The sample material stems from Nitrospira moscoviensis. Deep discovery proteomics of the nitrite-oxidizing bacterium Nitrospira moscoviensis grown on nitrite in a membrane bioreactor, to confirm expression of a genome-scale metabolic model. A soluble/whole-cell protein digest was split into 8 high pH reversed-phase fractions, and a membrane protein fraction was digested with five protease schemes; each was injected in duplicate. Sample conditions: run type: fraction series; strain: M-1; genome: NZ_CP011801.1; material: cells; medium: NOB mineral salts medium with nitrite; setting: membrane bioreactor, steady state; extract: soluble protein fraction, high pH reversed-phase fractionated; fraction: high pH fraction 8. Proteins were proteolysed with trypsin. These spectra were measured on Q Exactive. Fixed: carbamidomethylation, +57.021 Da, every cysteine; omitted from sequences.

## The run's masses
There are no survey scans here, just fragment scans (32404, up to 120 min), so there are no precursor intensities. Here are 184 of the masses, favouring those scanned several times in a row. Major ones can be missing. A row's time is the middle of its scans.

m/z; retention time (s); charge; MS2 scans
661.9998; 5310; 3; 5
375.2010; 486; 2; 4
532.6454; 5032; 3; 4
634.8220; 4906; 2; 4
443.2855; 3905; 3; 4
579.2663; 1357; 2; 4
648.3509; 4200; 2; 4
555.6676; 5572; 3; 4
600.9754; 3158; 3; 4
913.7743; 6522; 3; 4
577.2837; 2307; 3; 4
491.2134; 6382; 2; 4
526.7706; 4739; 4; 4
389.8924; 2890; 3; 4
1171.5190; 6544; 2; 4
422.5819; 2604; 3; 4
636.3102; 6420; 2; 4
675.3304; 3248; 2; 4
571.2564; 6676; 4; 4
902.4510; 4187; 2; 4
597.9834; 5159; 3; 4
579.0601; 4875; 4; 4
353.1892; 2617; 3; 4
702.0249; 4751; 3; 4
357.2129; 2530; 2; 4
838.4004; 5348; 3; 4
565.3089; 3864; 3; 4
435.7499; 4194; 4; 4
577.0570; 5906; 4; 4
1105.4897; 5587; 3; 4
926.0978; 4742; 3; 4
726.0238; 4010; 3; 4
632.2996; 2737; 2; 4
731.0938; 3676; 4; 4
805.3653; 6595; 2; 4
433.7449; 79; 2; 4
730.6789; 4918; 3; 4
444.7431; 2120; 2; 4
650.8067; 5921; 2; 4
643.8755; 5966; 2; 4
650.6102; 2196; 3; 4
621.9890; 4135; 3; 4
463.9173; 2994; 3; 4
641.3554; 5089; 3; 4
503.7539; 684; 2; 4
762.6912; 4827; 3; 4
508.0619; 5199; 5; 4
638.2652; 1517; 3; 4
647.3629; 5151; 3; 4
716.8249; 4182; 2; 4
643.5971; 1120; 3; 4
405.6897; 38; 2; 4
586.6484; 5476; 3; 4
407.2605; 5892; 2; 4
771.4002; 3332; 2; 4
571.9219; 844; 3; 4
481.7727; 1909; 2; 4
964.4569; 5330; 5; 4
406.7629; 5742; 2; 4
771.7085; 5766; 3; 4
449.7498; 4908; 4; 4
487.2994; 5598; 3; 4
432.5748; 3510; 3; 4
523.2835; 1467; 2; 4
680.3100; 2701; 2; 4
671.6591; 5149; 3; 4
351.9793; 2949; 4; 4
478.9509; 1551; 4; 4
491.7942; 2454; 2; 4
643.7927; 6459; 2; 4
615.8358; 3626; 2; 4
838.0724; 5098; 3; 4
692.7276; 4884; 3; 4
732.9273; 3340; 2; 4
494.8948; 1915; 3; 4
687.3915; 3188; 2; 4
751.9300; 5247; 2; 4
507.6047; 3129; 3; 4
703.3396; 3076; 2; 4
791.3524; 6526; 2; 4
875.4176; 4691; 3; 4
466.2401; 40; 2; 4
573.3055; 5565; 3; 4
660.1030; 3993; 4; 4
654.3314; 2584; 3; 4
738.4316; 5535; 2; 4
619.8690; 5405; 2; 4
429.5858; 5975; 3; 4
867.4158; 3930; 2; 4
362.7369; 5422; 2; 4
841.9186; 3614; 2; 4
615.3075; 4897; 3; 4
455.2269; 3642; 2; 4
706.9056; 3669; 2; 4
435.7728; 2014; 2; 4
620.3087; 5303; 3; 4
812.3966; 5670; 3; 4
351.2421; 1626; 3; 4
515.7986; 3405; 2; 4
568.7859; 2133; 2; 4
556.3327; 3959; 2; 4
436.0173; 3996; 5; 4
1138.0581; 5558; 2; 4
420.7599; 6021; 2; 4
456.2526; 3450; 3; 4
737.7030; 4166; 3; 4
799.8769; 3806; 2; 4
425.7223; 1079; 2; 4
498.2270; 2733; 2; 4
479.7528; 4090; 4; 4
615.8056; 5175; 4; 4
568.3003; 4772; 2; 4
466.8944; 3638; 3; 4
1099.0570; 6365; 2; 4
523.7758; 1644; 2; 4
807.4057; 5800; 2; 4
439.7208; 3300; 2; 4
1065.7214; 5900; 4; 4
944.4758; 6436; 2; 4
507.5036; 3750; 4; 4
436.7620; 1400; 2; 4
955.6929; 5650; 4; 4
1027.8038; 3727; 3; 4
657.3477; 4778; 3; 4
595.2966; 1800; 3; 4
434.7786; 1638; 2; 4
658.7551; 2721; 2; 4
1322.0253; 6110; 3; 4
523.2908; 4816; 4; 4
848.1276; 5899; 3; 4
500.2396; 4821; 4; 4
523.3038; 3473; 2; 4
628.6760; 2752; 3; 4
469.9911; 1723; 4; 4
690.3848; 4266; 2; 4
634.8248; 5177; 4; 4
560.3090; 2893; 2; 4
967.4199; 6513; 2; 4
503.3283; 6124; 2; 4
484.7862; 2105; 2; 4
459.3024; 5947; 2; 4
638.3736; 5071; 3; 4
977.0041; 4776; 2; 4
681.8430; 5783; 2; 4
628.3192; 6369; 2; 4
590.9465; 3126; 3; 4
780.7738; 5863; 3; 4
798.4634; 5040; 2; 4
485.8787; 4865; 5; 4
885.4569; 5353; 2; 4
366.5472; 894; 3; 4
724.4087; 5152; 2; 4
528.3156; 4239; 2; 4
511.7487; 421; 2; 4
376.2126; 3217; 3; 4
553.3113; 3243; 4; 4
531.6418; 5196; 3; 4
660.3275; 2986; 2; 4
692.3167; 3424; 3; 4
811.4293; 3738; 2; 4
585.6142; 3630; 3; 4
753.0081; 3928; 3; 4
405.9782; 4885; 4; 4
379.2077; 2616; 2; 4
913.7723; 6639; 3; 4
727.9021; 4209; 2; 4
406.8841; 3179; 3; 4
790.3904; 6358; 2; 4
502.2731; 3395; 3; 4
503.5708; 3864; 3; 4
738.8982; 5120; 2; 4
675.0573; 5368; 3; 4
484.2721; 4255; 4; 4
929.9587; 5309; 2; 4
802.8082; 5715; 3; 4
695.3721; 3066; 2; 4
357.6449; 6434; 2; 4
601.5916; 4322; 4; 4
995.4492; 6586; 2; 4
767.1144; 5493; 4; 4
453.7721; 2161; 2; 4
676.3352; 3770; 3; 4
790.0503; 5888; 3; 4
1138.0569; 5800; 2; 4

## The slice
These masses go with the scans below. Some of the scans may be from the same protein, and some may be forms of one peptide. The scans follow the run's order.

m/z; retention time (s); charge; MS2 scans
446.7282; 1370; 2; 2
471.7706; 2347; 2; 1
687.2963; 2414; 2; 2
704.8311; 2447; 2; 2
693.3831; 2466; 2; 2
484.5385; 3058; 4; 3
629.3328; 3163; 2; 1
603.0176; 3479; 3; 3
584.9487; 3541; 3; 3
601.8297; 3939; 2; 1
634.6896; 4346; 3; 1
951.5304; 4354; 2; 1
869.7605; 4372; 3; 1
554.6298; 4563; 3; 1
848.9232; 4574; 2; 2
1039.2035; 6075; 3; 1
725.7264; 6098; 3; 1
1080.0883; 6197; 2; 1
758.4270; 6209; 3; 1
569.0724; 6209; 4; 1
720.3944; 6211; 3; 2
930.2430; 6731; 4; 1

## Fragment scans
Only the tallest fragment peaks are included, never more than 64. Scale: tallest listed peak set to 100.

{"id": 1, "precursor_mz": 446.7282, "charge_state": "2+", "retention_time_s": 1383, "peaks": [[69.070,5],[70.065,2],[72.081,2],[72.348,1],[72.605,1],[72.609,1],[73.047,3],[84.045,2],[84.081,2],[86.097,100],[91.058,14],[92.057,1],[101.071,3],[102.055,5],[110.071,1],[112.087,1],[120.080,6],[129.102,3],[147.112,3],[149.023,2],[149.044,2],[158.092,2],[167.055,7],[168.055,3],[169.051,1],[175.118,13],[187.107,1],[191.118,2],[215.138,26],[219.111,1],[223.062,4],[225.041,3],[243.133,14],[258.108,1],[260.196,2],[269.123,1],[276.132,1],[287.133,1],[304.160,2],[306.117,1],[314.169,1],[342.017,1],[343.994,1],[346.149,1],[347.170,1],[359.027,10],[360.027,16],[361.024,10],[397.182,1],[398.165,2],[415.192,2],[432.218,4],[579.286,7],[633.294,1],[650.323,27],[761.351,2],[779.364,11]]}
What each peak is:
y1 175.118
y2 304.160
y3 432.218
y4 579.286
y5 650.323
y6 779.364
b2 243.133
b3 314.169
y1-NH3 158.092
y2-NH3 287.133
y3-NH3 415.192
y5-NH3 633.294
y6-H2O 761.351
a2 215.138
internal AF-CO 191.118
internal AF 219.111
internal QE 258.108
internal FQ 276.132
internal AFQ 347.170
imm E-H2O 84.045
imm L/I 86.097
imm Q 101.071
imm E 102.055
imm R-NH3 112.087
imm F 120.080
Best candidate: IEAFQER
How sure: 99%
From: Uncharacterized protein (NITMOv2_4475, A0A0K2GIZ3)

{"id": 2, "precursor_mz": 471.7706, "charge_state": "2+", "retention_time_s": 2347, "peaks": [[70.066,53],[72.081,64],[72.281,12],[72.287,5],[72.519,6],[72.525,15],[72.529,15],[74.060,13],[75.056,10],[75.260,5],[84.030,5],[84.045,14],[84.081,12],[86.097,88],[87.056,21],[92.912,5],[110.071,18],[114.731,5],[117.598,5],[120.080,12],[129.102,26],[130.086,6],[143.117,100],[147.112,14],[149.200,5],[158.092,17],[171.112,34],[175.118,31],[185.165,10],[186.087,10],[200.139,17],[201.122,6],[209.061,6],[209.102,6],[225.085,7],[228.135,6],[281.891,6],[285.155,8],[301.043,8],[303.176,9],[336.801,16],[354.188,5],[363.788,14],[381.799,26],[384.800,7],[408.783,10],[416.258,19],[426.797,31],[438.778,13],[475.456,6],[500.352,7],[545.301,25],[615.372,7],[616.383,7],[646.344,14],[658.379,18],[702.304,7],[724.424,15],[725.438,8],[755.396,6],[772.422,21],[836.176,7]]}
What each peak is:
y1 175.118
y2 303.176
y3 416.258
y4 545.301
y5 658.379
y6 772.422
b2 171.112
b3 285.155
y1-NH3 158.092
y6-NH3 755.396
a2 143.117
imm E-H2O 84.045
imm L/I 86.097
imm N 87.056
Best candidate: GINLEIQR
How sure: 99%
From: Lipoprotein-releasing system, ATP-binding protein LolD (lolD, A0A0K2GCM8)

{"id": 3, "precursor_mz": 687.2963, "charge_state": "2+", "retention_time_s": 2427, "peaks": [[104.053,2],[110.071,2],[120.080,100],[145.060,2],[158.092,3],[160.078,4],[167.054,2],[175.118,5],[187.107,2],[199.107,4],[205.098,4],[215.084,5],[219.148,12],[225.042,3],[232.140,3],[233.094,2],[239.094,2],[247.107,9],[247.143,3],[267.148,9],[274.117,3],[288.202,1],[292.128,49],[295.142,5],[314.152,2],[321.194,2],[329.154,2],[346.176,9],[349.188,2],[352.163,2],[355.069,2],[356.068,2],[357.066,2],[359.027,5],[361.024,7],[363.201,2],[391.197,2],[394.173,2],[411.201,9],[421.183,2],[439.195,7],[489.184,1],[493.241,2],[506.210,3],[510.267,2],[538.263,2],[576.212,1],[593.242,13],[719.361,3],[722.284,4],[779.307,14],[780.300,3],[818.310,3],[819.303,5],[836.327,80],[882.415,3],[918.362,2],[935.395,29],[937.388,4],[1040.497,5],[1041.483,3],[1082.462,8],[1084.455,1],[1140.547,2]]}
What each peak is:
y1 175.118
y2 232.140
y4 506.210
y5 593.242
y6 722.284
y7 779.307
y8 836.327
y9 935.395
y10 1082.462
b2 145.060
b3 292.128
b4 439.195
b5 538.263
y1-NH3 158.092
y3-NH3 329.154
y4-NH3 489.184
y5-NH3 576.212
y8-H2O 818.310
y8-NH3 819.303
y9-NH3 918.362
b3-H2O 274.117
b4-H2O 421.183
a4 411.201
a5 510.267
internal FV-CO 219.148
internal FV 247.143
internal FF-CO 267.148
internal FF 295.142
internal GFF 352.163
imm F 120.080
Best candidate: SGFFVGGESCNGR
How sure: 99%
From: Putative Response regulator, CheY-like (NITMOv2_4091, A0A0K2GHP0)

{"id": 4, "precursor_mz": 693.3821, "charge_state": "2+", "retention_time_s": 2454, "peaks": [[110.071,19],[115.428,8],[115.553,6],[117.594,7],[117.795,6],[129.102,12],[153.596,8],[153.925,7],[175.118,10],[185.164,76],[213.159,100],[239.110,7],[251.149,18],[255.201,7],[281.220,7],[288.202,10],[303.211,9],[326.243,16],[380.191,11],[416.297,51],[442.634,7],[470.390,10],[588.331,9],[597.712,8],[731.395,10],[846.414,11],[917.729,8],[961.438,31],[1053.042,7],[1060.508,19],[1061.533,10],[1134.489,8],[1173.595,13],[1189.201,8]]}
What each peak is:
y2 303.211
y3 416.297
y6 731.395
y7 846.414
y8 961.438
y9 1060.508
y10 1173.595
b2 213.159
b3 326.243
y1-H2O 129.102
a2 185.164
Best candidate: VLIVDDEADIRK
How sure: 90%
From: Putative Response regulator, CheY-like (NITMOv2_4091, A0A0K2GHP0)

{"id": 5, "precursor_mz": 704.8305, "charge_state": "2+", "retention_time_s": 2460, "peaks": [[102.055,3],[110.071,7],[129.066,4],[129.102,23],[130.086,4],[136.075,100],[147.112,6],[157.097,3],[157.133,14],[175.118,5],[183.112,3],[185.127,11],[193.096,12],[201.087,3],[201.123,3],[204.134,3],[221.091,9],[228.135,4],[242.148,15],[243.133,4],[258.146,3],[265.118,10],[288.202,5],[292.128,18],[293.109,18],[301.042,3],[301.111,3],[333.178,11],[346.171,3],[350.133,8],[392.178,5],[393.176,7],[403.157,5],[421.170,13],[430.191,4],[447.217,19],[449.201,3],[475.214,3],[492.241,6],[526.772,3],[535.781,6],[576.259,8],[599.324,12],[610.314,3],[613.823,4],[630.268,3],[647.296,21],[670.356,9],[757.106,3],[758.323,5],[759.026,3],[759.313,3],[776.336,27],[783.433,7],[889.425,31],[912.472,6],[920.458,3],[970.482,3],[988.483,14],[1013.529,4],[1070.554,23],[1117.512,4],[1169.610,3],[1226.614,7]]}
What each peak is:
y1 147.112
y3 333.178
y4 447.217
y5 576.259
y6 647.296
y7 776.336
y8 889.425
y9 988.483
b2 129.066
b3 292.128
b4 421.170
y1-H2O 129.102
y1-NH3 130.086
y2-H2O 258.146
y4-NH3 430.191
y6-NH3 630.268
y7-H2O 758.323
y7-NH3 759.313
y9-H2O 970.482
b4-H2O 403.157
a4 393.176
internal GY-CO 193.096
internal EA 201.087
internal GY 221.091
internal LE 243.133
internal YE-CO 265.118
internal YE 293.109
internal ENG 301.111
internal GYE 350.133
internal YEV 392.178
internal GYEV 449.201
imm E 102.055
imm Y 136.075
Best candidate: AGYEVLEAENGEK
How sure: 99%
From: Putative Response regulator, CheY-like (NITMOv2_4091, A0A0K2GHP0)

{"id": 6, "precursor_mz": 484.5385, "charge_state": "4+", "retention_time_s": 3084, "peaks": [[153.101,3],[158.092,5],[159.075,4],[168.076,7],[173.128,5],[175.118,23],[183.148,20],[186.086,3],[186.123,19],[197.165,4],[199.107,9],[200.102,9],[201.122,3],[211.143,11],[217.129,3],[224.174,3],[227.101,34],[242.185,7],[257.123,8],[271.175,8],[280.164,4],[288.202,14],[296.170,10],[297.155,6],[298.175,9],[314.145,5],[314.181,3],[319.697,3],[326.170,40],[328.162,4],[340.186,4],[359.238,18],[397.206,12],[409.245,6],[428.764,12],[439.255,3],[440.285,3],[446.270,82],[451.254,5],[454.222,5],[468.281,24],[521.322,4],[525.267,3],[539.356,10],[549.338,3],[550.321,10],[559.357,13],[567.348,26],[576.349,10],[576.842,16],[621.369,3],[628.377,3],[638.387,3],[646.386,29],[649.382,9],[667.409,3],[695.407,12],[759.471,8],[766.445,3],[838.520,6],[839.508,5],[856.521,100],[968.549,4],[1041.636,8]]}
What each peak is:
y1 175.118
y2 288.202
y3 359.238
y4 446.270
y5 559.357
y6 646.386
y7 759.471
y8 856.521
y8(2+) 428.764
y10 1041.636
y10(2+) 521.322
y13(2+) 649.382
b2 242.185
b4 468.281
b5 567.348
b6 638.387
b6(2+) 319.697
b7 695.407
b8 766.445
y1-NH3 158.092
y2-NH3 271.175
y6-H2O 628.377
y8-H2O 838.520
y11-H2O(2+) 576.349
y11-NH3(2+) 576.842
b2-H2O 224.174
b4-NH3 451.254
b5-H2O 549.338
b5-NH3 550.321
a4 440.285
a5 539.356
a7 667.409
internal SA 159.075
internal LS-CO 173.128
internal LP-CO 183.148
internal QG 186.086
internal GK 186.123
internal PE-CO 199.107
internal AQ 200.102
internal LS 201.122
internal LP 211.143
internal PE 227.101
internal GAQ 257.123
internal PLS-H2O 280.164
internal PLS 298.175
internal GAQG 314.145
internal QGK 314.181
internal PEV 326.170
internal AGAQ 328.162
internal LPE 340.186
internal PEVA 397.206
internal LPEV 439.255
internal PEVAGA 525.267
Best candidate: KLPEVAGAQGKPLSISALR
How sure: 99%
From: Uncharacterized protein (NITMOv2_4475, A0A0K2GIZ3)

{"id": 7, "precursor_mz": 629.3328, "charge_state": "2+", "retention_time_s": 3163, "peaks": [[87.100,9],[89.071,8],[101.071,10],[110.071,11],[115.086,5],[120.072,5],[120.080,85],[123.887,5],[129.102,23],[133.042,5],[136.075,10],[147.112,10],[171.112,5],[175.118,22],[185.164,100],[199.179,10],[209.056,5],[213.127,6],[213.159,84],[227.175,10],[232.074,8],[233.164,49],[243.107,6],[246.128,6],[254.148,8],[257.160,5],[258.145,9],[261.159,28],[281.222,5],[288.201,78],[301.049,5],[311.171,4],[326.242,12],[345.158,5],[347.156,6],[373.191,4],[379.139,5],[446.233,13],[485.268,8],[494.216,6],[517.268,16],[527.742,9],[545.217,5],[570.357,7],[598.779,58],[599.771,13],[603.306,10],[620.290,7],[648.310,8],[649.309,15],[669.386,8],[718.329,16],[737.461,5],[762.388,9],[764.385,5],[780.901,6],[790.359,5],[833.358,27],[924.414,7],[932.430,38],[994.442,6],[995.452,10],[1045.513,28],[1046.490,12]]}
Relative to scan 4, the neutral mass is about 128.10 Da lighter. The peaks in common include scan 4's b2 and b3. Shifted by that mass: scan 4's y2 to 175.118 (y1 here), y3 to 288.201 (y2 here), y6 to 603.306 (y5 here), y7 to 718.329 (y6 here), y8 to 833.358 (y7 here).
What each peak is:
y1 175.118
y2 288.201
y5 603.306
y6 718.329
y7 833.358
y8 932.430
y9 1045.513
b2 213.159
b3 326.242
a2 185.164
internal LI-CO 199.179
internal LI 227.175
Best candidate: VLIVDDEADIR
How sure: 99%
From: Putative Response regulator, CheY-like (NITMOv2_4091, A0A0K2GHP0)

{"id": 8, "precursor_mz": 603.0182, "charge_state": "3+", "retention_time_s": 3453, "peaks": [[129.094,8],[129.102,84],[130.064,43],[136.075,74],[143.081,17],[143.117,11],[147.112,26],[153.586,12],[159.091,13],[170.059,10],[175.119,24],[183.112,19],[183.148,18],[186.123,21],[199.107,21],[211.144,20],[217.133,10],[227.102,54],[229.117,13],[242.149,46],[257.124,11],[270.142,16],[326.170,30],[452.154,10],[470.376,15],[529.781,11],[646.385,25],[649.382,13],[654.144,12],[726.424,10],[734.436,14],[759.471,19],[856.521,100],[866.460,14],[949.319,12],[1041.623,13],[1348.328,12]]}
Compared with scan 6, the neutral mass is about 128.09 Da lighter. Shared peaks include that scan's y1, y6, y7, y8 and y13(2+).
What each peak is:
y1 175.119
y6 646.385
y7 759.471
y8 856.521
y13(2+) 649.382
y15(2+) 734.436
b2 211.144
a2 183.148
internal GAQ 257.124
internal PEV 326.170
Best candidate: LPEVAGAQGKPLSISALR
How sure: 90%
From: Uncharacterized protein (NITMOv2_4475, A0A0K2GIZ3)

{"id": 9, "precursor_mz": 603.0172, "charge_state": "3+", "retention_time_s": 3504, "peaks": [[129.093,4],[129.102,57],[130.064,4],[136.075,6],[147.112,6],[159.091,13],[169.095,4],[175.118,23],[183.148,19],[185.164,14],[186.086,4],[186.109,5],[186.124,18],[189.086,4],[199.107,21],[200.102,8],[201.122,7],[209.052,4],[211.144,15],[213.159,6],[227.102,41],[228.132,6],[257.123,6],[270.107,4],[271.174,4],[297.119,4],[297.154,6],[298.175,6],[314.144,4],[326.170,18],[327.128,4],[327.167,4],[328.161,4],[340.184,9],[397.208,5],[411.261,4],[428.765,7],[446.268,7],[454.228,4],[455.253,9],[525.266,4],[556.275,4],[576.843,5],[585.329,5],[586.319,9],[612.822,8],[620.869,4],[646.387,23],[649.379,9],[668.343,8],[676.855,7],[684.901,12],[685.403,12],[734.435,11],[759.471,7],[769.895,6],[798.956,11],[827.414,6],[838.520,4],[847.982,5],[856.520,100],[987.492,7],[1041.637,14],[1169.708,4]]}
The same precursor as scan 8. Shared peaks include that scan's b2, y1, y6, y7, y8, y13(2+) and y15(2+).
What each peak is:
y1 175.118
y4 446.268
y6 646.387
y7 759.471
y8 856.520
y8(2+) 428.765
y10 1041.637
y11 1169.708
y12(2+) 620.869
y13(2+) 649.379
y14(2+) 684.901
y15(2+) 734.435
y16(2+) 798.956
b2 211.144
b3 340.184
y2-NH3 271.174
y8-H2O 838.520
y11-NH3(2+) 576.843
a2 183.148
internal QG 186.086
internal GK 186.124
internal PE-CO 199.107
internal AQ 200.102
internal LS 201.122
internal PE 227.102
internal VAG 228.132
internal GAQ 257.123
internal PLS 298.175
internal GAQG 314.144
internal PEV 326.170
internal AGAQ 328.161
internal PEVA 397.208
internal PLSI 411.261
internal PEVAG 454.228
internal PEVAGA 525.266
y14(2+) isotope 685.403
Best candidate: LPEVAGAQGKPLSISALR
How sure: 99%
From: Uncharacterized protein (NITMOv2_4475, A0A0K2GIZ3)

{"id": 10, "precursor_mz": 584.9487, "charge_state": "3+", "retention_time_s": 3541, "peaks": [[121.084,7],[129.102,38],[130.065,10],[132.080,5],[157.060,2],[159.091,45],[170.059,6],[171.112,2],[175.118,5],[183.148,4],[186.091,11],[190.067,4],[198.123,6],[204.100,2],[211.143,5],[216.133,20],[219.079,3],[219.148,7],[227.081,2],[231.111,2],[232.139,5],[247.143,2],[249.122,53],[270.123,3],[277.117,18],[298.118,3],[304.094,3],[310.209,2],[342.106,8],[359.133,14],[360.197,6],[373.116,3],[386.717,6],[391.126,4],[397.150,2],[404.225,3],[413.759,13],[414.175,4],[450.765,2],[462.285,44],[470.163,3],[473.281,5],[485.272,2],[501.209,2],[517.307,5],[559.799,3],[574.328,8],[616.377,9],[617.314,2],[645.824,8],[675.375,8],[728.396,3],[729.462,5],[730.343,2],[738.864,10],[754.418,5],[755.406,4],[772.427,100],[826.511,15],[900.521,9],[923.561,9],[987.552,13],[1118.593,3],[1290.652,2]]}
What each peak is:
y1 175.118
y2 232.139
y3 360.197
y4 473.281
y5 574.328
y6 675.375
y7 772.427
y7(2+) 386.717
y8 900.521
y8(2+) 450.765
y9 987.552
y10 1118.593
y10(2+) 559.799
y11(2+) 617.314
y12 1290.652
y12(2+) 645.824
y13(2+) 738.864
b2 277.117
y7-H2O 754.418
y7-NH3 755.406
y9-H2O(2+) 485.272
y13-NH3(2+) 730.343
a2 249.122
internal SK-H2O 198.123
internal SK 216.133
internal MS 219.079
internal GDM 304.094
internal WGD 359.133
internal GDMS 391.126
imm W 159.091
Best candidate: FEWGDMSKPTTLQGR
How sure: 99%
From: Uncharacterized protein (NITMOv2_4475, A0A0K2GIZ3)

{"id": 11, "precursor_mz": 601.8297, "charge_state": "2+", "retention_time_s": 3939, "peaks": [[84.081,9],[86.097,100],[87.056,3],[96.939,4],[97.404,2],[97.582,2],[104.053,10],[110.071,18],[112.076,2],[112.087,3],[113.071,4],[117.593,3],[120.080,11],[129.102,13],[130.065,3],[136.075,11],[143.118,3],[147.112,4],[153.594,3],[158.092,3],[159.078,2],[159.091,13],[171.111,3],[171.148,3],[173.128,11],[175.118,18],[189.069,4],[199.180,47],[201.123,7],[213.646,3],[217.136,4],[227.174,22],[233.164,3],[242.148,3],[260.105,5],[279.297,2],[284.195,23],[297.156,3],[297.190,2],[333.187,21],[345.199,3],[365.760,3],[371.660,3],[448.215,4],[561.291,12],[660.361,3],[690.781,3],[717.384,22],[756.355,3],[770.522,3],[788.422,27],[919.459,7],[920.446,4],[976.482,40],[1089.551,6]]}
What each peak is:
y1 175.118
y3 333.187
y4 448.215
y5 561.291
y6 660.361
y7 717.384
y8 788.422
y9 919.459
y10 976.482
b2 227.174
b3 284.195
y1-NH3 158.092
a2 199.180
internal LG-CO 143.118
internal LG 171.111
internal GM 189.069
internal GMA 260.105
imm L/I 86.097
imm M 104.053
imm R-NH3 112.087
Best candidate: ILGMAGVLDSAR
How sure: 99%
From: Malate dehydrogenase (mdh, A0A0K2GHM5)

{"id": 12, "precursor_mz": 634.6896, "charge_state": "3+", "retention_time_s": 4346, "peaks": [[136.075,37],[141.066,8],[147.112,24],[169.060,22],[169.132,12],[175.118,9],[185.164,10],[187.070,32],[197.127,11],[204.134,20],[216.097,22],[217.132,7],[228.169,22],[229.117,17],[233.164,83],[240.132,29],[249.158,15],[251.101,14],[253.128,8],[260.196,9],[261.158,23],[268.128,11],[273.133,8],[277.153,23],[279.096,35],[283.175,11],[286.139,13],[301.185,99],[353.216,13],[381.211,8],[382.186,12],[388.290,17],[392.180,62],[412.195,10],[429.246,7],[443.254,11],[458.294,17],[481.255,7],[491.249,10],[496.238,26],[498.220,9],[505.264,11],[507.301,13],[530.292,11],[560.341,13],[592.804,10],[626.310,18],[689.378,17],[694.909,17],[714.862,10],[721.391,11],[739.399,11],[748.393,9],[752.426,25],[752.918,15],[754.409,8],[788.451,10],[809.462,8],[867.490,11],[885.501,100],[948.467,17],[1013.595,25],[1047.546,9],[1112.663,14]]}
What each peak is:
y1 147.112
y2 260.196
y3 388.290
y5 560.341
y6 689.378
y7 788.451
y8 885.501
y8(2+) 443.254
y9 1013.595
y9(2+) 507.301
y10 1112.663
y12(2+) 694.909
y13(2+) 752.426
b2 187.070
b3 286.139
y8-H2O 867.490
b2-H2O 169.060
b3-H2O 268.128
b4-H2O 381.211
b5-H2O 496.238
internal LDY 392.180
internal VLDY 491.249
internal PVEGD 498.220
internal LDYL 505.264
internal PVEGDK 626.310
imm Y 136.075
Best candidate: EGVLDYLVKPVEGDKLK
How sure: 99%
From: Putative Response regulator, CheY-like (NITMOv2_4091, A0A0K2GHP0)
Apparently also in the isolation window: FLSQPFHVAEAFTGAPGK/3 at m/z 635.33, with y2 204.134, b2 261.158, y3 301.185, y5 429.246, y6 530.292, y8 748.393, y11 1047.546

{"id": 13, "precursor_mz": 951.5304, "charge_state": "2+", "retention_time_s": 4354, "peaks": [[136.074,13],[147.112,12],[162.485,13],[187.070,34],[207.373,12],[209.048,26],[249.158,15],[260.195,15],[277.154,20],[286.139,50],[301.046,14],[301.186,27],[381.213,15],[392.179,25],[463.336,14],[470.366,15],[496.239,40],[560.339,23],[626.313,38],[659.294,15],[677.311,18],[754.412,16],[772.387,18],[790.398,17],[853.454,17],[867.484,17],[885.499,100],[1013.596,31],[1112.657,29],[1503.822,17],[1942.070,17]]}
The same neutral mass as scan 12, in a different charge state and at about the same time. Recurring here: that scan's b2, b3, y1, y2, y5, y8, y9 and y10.
What each peak is:
y1 147.112
y2 260.195
y5 560.339
y8 885.499
y9 1013.596
y10 1112.657
y13 1503.822
b2 187.070
b3 286.139
b6 677.311
b7 790.398
y8-H2O 867.484
b4-H2O 381.213
b5-H2O 496.239
b6-H2O 659.294
b7-H2O 772.387
internal YL-CO 249.158
internal YL 277.154
internal LDY 392.179
internal PVEGDK 626.313
imm Y 136.074
Best candidate: EGVLDYLVKPVEGDKLK
How sure: 99%
From: Putative Response regulator, CheY-like (NITMOv2_4091, A0A0K2GHP0)

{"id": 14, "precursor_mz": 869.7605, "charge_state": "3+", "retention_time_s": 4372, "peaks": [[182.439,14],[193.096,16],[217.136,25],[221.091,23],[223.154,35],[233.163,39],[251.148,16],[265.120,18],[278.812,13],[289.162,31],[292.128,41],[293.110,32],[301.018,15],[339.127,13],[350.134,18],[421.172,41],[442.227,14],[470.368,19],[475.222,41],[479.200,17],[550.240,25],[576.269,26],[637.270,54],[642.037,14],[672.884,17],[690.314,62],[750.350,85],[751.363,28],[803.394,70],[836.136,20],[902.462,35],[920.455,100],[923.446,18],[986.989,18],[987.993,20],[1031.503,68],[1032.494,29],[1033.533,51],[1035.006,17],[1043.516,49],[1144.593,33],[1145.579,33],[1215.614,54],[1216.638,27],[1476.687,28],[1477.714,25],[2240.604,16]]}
What each peak is:
y2 289.162
y4 475.222
y5 576.269
y6 690.314
y7 803.394
y8 902.462
y9 1031.503
y10 1144.593
y11 1215.614
y18(2+) 986.989
y19(2+) 1043.516
b3 292.128
b4 421.172
y19-NH3(2+) 1035.006
internal GYE 350.134
Best candidate: AGYEVLEAENGEKAIEVINTGENR at M+2
How sure: 99%
From: Putative Response regulator, CheY-like (NITMOv2_4091, A0A0K2GHP0)

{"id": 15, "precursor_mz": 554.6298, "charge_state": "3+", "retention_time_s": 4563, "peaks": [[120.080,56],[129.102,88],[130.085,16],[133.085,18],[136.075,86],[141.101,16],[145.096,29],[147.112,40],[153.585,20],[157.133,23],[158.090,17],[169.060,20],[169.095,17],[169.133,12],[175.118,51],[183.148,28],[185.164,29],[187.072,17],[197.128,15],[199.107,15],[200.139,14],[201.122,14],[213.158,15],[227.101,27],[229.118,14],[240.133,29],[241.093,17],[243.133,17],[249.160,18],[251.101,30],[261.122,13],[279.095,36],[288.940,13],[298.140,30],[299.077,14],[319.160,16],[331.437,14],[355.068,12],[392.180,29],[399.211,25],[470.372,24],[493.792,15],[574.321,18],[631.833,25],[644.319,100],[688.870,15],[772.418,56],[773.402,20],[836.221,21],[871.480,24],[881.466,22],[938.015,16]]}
What each peak is:
y1 147.112
y3 319.160
y6 644.319
y7 772.418
y8 871.480
y10(2+) 574.321
y11(2+) 631.833
b2 187.072
y1-H2O 129.102
y1-NH3 130.085
b2-H2O 169.060
internal LDY 392.180
imm Y 136.075
Best candidate: EGVLDYLVKPVEGDK at M+1
How sure: 99%
From: Putative Response regulator, CheY-like (NITMOv2_4091, A0A0K2GHP0)

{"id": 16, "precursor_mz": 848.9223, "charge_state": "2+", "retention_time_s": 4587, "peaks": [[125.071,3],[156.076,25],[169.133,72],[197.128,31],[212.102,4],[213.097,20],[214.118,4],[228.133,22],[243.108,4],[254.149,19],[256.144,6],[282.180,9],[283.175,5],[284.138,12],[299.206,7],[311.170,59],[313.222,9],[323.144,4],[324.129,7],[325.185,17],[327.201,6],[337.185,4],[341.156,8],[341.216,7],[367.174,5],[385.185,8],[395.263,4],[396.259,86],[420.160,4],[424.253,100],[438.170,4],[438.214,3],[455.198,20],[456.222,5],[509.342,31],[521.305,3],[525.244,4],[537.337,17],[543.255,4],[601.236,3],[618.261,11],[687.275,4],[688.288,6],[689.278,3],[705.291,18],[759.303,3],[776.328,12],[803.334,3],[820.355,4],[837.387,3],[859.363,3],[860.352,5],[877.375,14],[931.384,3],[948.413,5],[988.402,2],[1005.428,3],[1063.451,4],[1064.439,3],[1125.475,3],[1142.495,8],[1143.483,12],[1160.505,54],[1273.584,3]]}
What each peak is:
y1 156.076
y2 213.097
y3 341.156
y4 455.198
y5 618.261
y6 705.291
y7 776.328
y8 877.375
y9 1063.451
y10 1160.505
y11 1273.584
b2 197.128
b3 254.149
b4 311.170
b5 424.253
b6 537.337
y3-H2O 323.144
y3-NH3 324.129
y4-NH3 438.170
y5-NH3 601.236
y6-H2O 687.275
y7-NH3 759.303
y8-H2O 859.363
y8-NH3 860.352
y10-H2O 1142.495
y10-NH3 1143.483
a2 169.133
a4 283.175
a5 396.259
a6 509.342
internal VGG 214.118
internal GGL 228.133
internal NQ 243.108
internal PW-CO 256.144
internal PW 284.138
internal VGGL 327.201
internal GGLI 341.216
internal PWT-H2O 367.174
internal PWT 385.185
internal PWTA 456.222
internal PWTAS 543.255
Best candidate: PVGGLIPWTASYNQGH
How sure: 99%
From: Uncharacterized protein (NITMOv2_4475, A0A0K2GIZ3)

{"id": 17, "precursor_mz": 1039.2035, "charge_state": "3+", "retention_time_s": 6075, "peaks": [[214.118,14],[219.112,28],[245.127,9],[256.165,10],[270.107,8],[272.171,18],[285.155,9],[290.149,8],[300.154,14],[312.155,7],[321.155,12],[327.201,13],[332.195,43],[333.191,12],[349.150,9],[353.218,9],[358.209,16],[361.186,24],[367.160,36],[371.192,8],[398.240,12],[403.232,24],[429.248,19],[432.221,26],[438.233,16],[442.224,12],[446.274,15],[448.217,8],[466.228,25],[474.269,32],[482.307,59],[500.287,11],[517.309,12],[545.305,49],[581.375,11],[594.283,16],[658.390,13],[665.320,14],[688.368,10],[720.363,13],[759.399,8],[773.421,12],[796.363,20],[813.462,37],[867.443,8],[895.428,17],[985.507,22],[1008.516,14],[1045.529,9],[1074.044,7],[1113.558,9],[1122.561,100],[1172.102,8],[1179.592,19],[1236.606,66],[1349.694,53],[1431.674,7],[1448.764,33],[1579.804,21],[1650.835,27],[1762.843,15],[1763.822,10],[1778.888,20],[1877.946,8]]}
What each peak is:
y2 272.171
y4 482.307
y5 581.375
y7 813.462
y9 985.507
y10 1122.561
y11 1179.592
y12 1236.606
y13 1349.694
y14 1448.764
y15 1579.804
y16 1650.835
y17 1778.888
y18 1877.946
y20(2+) 1045.529
y21(2+) 1074.044
y23(2+) 1172.102
b2 219.112
b3 332.195
b4 403.232
b5 474.269
b6 545.305
b7 658.390
b8 773.421
y22-H2O(2+) 1113.558
a5 446.274
a6 517.309
internal AAA 214.118
internal IAA 256.165
internal GPD 270.107
internal ALD 300.154
internal DVP 312.155
internal IAAA 327.201
internal PGPD 367.160
internal AALD 371.192
internal PGPDV 466.228
internal PGPDVQ 594.283
Best candidate: AFIAAALDVPGPDVQAMVLGGHGDTMVPLPR
How sure: 99%
From: Malate dehydrogenase (mdh, A0A0K2GHM5)

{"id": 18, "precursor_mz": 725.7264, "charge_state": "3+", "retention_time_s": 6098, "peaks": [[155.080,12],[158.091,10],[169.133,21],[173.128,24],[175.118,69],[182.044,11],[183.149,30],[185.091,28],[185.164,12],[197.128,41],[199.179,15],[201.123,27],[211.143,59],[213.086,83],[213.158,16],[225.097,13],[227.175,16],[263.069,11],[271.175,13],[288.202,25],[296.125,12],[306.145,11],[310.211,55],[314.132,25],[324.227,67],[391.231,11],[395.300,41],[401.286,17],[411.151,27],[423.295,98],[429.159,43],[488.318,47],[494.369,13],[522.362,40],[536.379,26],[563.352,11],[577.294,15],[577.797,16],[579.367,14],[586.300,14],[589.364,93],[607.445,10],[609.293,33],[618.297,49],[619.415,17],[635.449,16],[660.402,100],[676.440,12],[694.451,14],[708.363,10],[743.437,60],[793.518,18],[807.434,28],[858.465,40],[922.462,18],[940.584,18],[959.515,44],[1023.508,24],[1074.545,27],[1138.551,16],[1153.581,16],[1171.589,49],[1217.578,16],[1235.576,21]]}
What each peak is:
y1 175.118
y2 288.202
y3 401.286
y4 488.318
y5 589.364
y6 660.402
y7 807.434
y8 922.462
y9 1023.508
y11(2+) 618.297
b2 197.128
b3 310.211
b4 423.295
b5 522.362
b6 635.449
b8 793.518
b9 940.584
y1-NH3 158.091
y2-NH3 271.175
y7-CH4SO 743.437
y8-CH4SO 858.465
y9-CH4SO 959.515
y10-CH4SO 1074.545
y11-CH4SO 1171.589
y11-H2O 1217.578
y11-CH4SO(2+) 586.300
y11-H2O(2+) 609.293
a2 169.133
a4 395.300
a5 494.369
internal SL-CO 173.128
internal PL-CO 183.149
internal PD-CO 185.091
internal IV-CO 185.164
internal LI-CO 199.179
internal SL 201.123
internal PL 211.143
internal PD 213.086
internal IV 213.158
internal LI 227.175
internal DM[+15.9949] 263.069
internal PDT-H2O 296.125
internal TGF 306.145
internal PDT 314.132
internal PLI 324.227
internal PDTD 429.159
internal PLIVL 536.379
Best candidate: VPLIVLTGFPDTDM[+15.9949]ATSLLR
How sure: 99%
From: Putative Response regulator, CheY-like (NITMOv2_4091, A0A0K2GHP0)

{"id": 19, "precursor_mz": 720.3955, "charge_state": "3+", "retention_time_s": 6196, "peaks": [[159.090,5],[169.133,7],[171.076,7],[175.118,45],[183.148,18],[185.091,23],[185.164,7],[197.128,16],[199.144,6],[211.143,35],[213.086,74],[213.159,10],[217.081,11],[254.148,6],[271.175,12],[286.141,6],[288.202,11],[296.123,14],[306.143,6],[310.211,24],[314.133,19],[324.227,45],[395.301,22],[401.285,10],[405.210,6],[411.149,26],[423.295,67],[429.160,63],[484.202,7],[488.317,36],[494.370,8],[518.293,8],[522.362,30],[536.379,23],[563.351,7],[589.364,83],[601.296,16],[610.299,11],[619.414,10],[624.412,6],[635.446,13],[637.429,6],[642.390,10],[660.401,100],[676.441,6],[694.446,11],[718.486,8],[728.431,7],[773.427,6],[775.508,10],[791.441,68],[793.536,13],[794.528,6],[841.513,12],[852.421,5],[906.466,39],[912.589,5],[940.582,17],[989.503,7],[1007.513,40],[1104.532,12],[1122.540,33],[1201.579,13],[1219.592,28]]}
Compared with scan 18, the neutral mass is about 15.99 Da lighter. Recurring here: that scan's b6, b9, y1, y2, y3, y4, y5 and y6. Moved by the same mass, divided by the ion's charge: that scan's y7 to 791.441, y8 to 906.466, y9 to 1007.513, y11(2+) to 610.299.
What each peak is:
y1 175.118
y2 288.202
y3 401.285
y4 488.317
y5 589.364
y6 660.401
y7 791.441
y8 906.466
y9 1007.513
y10 1122.540
y11 1219.592
y11(2+) 610.299
b2 197.128
b3 310.211
b4 423.295
b5 522.362
b6 635.446
b9 940.582
y2-NH3 271.175
y6-H2O 642.390
y7-H2O 773.427
y9-H2O 989.503
y10-H2O 1104.532
y11-H2O 1201.579
y11-H2O(2+) 601.296
b7-H2O 718.486
b8-H2O 775.508
a2 169.133
a4 395.301
a5 494.370
a9 912.589
internal PL-CO 183.148
internal PD-CO 185.091
internal IV-CO 185.164
internal PL 211.143
internal PD 213.086
internal IV 213.159
internal DT 217.081
internal PDT-H2O 296.123
internal TGF 306.143
internal PDT 314.133
internal PLI 324.227
internal PDTD 429.160
internal PLIVL 536.379
internal PLIVLT 637.429
Best candidate: VPLIVLTGFPDTDMATSLLR
How sure: 99%
From: Putative Response regulator, CheY-like (NITMOv2_4091, A0A0K2GHP0)

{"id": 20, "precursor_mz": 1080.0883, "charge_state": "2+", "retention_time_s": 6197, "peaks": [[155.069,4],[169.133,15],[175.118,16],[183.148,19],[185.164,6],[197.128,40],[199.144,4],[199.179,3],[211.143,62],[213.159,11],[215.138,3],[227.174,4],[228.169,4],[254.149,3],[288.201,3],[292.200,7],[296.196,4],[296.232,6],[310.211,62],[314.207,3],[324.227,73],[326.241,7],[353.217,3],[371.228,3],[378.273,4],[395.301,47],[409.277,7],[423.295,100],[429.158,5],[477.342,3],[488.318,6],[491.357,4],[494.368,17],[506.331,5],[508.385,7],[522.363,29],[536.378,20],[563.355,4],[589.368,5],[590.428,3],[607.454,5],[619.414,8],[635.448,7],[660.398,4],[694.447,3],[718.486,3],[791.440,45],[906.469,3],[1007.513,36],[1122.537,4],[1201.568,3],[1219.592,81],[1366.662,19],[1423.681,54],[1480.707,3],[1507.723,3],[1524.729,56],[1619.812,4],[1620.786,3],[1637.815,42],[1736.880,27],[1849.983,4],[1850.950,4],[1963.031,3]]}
The same neutral mass as scan 19, in a different charge state and at about the same time. The peaks in common include scan 19's y4, y5, y6, y7, y8, y9, y10 and y11.
What each peak is:
y1 175.118
y2 288.201
y4 488.318
y5 589.368
y6 660.398
y7 791.440
y8 906.469
y9 1007.513
y10 1122.537
y11 1219.592
y12 1366.662
y13 1423.681
y14 1524.729
y15 1637.815
y16 1736.880
b2 197.128
b3 310.211
b4 423.295
b5 522.363
b6 635.448
y15-H2O 1619.812
y15-NH3 1620.786
b3-H2O 292.200
b7-H2O 718.486
a2 169.133
a4 395.301
a5 494.368
a6 607.454
internal PL-CO 183.148
internal IV-CO 185.164
internal LI-CO 199.179
internal PL 211.143
internal IV 213.159
internal LT 215.138
internal LI 227.174
internal VLT-H2O 296.196
internal VLT 314.207
internal PLI 324.227
internal LIV 326.241
internal VLTG 371.228
internal PDTD 429.158
internal PLIVL 536.378
Best candidate: VPLIVLTGFPDTDMATSLLR
How sure: 99%
From: Putative Response regulator, CheY-like (NITMOv2_4091, A0A0K2GHP0)

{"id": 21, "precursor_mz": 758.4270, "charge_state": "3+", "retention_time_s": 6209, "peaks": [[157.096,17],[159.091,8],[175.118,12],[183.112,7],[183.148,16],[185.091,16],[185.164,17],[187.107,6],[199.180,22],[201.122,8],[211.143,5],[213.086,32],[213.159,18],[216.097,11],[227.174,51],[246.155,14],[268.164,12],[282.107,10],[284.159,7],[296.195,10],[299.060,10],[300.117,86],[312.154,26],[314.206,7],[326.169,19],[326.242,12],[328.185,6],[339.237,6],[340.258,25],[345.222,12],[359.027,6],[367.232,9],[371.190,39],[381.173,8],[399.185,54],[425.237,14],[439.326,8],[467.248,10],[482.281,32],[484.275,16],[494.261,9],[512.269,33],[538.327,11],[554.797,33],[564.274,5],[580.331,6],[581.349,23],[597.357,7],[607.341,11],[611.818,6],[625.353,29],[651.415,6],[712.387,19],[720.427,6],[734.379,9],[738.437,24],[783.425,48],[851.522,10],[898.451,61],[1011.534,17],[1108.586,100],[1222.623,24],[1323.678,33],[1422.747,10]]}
What each peak is:
y1 175.118
y2 246.155
y3 345.222
y4 482.281
y5 581.349
y6 712.387
y7 783.425
y8 898.451
y9 1011.534
y10 1108.586
y10(2+) 554.797
y11 1222.623
y11(2+) 611.818
y12 1323.678
y13 1422.747
b2 185.091
b3 300.117
b4 399.185
b5 512.269
b6 625.353
b7 738.437
b8 851.522
b3-H2O 282.107
b4-H2O 381.173
b5-H2O 494.261
b6-H2O 607.341
b7-H2O 720.427
a2 157.096
a4 371.190
a5 484.275
a6 597.357
internal VT-H2O 183.112
internal PL-CO 183.148
internal VI-CO 185.164
internal IL-CO 199.180
internal VT 201.122
internal PL 211.143
internal PD 213.086
internal VI 213.159
internal TN 216.097
internal IL 227.174
internal LVT-H2O 296.195
internal PDV 312.154
internal LVT 314.206
internal PLD 326.169
internal VIL 326.242
internal DVI 328.185
internal ILI 340.258
internal PDVI 425.237
internal VILI 439.326
Best candidate: SPDVILILVTNPLDAMVHVAR
How sure: 99%
From: Malate dehydrogenase (mdh, A0A0K2GHM5)

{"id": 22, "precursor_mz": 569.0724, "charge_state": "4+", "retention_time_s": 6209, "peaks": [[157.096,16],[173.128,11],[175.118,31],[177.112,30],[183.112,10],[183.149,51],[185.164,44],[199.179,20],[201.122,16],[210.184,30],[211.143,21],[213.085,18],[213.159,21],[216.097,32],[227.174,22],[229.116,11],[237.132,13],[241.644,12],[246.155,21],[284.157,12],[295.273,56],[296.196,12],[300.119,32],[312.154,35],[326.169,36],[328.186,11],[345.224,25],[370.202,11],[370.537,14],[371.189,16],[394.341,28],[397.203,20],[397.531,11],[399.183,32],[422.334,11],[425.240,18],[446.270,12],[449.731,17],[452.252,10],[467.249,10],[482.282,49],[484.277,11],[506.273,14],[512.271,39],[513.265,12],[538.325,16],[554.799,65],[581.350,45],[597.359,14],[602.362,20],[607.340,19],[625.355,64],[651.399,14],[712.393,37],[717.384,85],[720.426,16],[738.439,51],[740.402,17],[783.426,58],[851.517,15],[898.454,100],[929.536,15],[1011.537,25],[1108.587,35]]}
Same neutral mass as scan 21, at another charge and at about the same time. Shared peaks include scan 21's y4, y5, y6, y7, y8, y9, y10 and y10(2+).
What each peak is:
y1 175.118
y2 246.155
y3 345.224
y4 482.282
y4(2+) 241.644
y5 581.350
y6 712.393
y7 783.426
y8 898.454
y8(2+) 449.731
y9 1011.537
y9(2+) 506.273
y10 1108.587
y10(2+) 554.799
y10(3+) 370.202
b3 300.119
b4 399.183
b5 512.271
b6 625.355
b7 738.439
b8 851.517
y17-NH3(2+) 929.536
b6-H2O 607.340
b7-H2O 720.426
a2 157.096
a4 371.189
a5 484.277
a6 597.359
internal VT-CO 173.128
internal VT-H2O 183.112
internal PL-CO 183.149
internal VI-CO 185.164
internal IL-CO 199.179
internal VT 201.122
internal PL 211.143
internal PD 213.085
internal VI 213.159
internal TN 216.097
internal IL 227.174
internal LD 229.116
internal VH 237.132
internal PDV 312.154
internal PLD 326.169
internal DVI 328.186
internal PDVI 425.240
internal PDVIL 538.325
y10(3+) isotope 370.537
Best candidate: SPDVILILVTNPLDAMVHVAR
How sure: 99%
From: Malate dehydrogenase (mdh, A0A0K2GHM5)

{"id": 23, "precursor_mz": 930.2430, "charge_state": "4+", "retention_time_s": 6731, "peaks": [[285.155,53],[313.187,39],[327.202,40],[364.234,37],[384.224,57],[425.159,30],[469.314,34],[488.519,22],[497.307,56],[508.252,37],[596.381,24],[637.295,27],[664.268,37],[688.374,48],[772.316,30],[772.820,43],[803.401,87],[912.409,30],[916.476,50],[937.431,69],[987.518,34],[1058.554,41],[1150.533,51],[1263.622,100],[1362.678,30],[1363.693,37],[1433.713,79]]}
What each peak is: nothing assigned
Best candidate: no peptide assigned

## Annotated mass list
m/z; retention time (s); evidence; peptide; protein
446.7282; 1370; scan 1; IEAFQER; Uncharacterized protein (A0A0K2GIZ3)
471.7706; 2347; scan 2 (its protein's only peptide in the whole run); GINLEIQR; lolD (rests on one peptide)
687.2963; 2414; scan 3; SGFFVGGESCNGR; Putative Response regulator, CheY-like (A0A0K2GHP0)
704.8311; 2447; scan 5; AGYEVLEAENGEK; Putative Response regulator, CheY-like (A0A0K2GHP0)
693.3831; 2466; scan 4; VLIVDDEADIRK; Putative Response regulator, CheY-like (A0A0K2GHP0)
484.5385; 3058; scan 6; KLPEVAGAQGKPLSISALR; Uncharacterized protein (A0A0K2GIZ3)
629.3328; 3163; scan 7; VLIVDDEADIR; Putative Response regulator, CheY-like (A0A0K2GHP0)
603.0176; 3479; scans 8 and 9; LPEVAGAQGKPLSISALR; Uncharacterized protein (A0A0K2GIZ3)
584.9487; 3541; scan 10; FEWGDMSKPTTLQGR; Uncharacterized protein (A0A0K2GIZ3)
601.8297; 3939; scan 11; ILGMAGVLDSAR; mdh
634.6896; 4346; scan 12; EGVLDYLVKPVEGDKLK; Putative Response regulator, CheY-like (A0A0K2GHP0)
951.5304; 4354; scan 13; EGVLDYLVKPVEGDKLK; Putative Response regulator, CheY-like (A0A0K2GHP0)
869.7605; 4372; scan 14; AGYEVLEAENGEKAIEVINTGENR at M+2; Putative Response regulator, CheY-like (A0A0K2GHP0)
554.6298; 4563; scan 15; EGVLDYLVKPVEGDK at M+1; Putative Response regulator, CheY-like (A0A0K2GHP0)
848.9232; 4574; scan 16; PVGGLIPWTASYNQGH; Uncharacterized protein (A0A0K2GIZ3)
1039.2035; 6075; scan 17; AFIAAALDVPGPDVQAMVLGGHGDTMVPLPR; mdh
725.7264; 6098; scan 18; VPLIVLTGFPDTDM[+15.9949]ATSLLR; Putative Response regulator, CheY-like (A0A0K2GHP0)
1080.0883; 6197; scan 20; VPLIVLTGFPDTDMATSLLR; Putative Response regulator, CheY-like (A0A0K2GHP0)
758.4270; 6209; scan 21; SPDVILILVTNPLDAMVHVAR; mdh
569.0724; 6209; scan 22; SPDVILILVTNPLDAMVHVAR; mdh
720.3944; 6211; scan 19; VPLIVLTGFPDTDMATSLLR; Putative Response regulator, CheY-like (A0A0K2GHP0)
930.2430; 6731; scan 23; unassigned; -

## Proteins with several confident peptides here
- Scans 1, 6, 8, 9, 10 and 16: 5 peptides of Uncharacterized protein (NITMOv2_4475, A0A0K2GIZ3). These scans cover residues 27-48, 141-159 and 203-218 of its 218 residues.
- Scans 3, 4, 5, 7, 12, 13, 14, 15, 18, 19 and 20: 8 peptides of Putative Response regulator, CheY-like (NITMOv2_4091, A0A0K2GHP0). These scans cover residues 6-30, 39-62 and 93-129 of its 144 residues.
- Scans 11, 17, 21 and 22: 3 peptides of Malate dehydrogenase (mdh, A0A0K2GHM5). These scans cover residues 111-131, 141-152 and 155-185 of its 312 residues.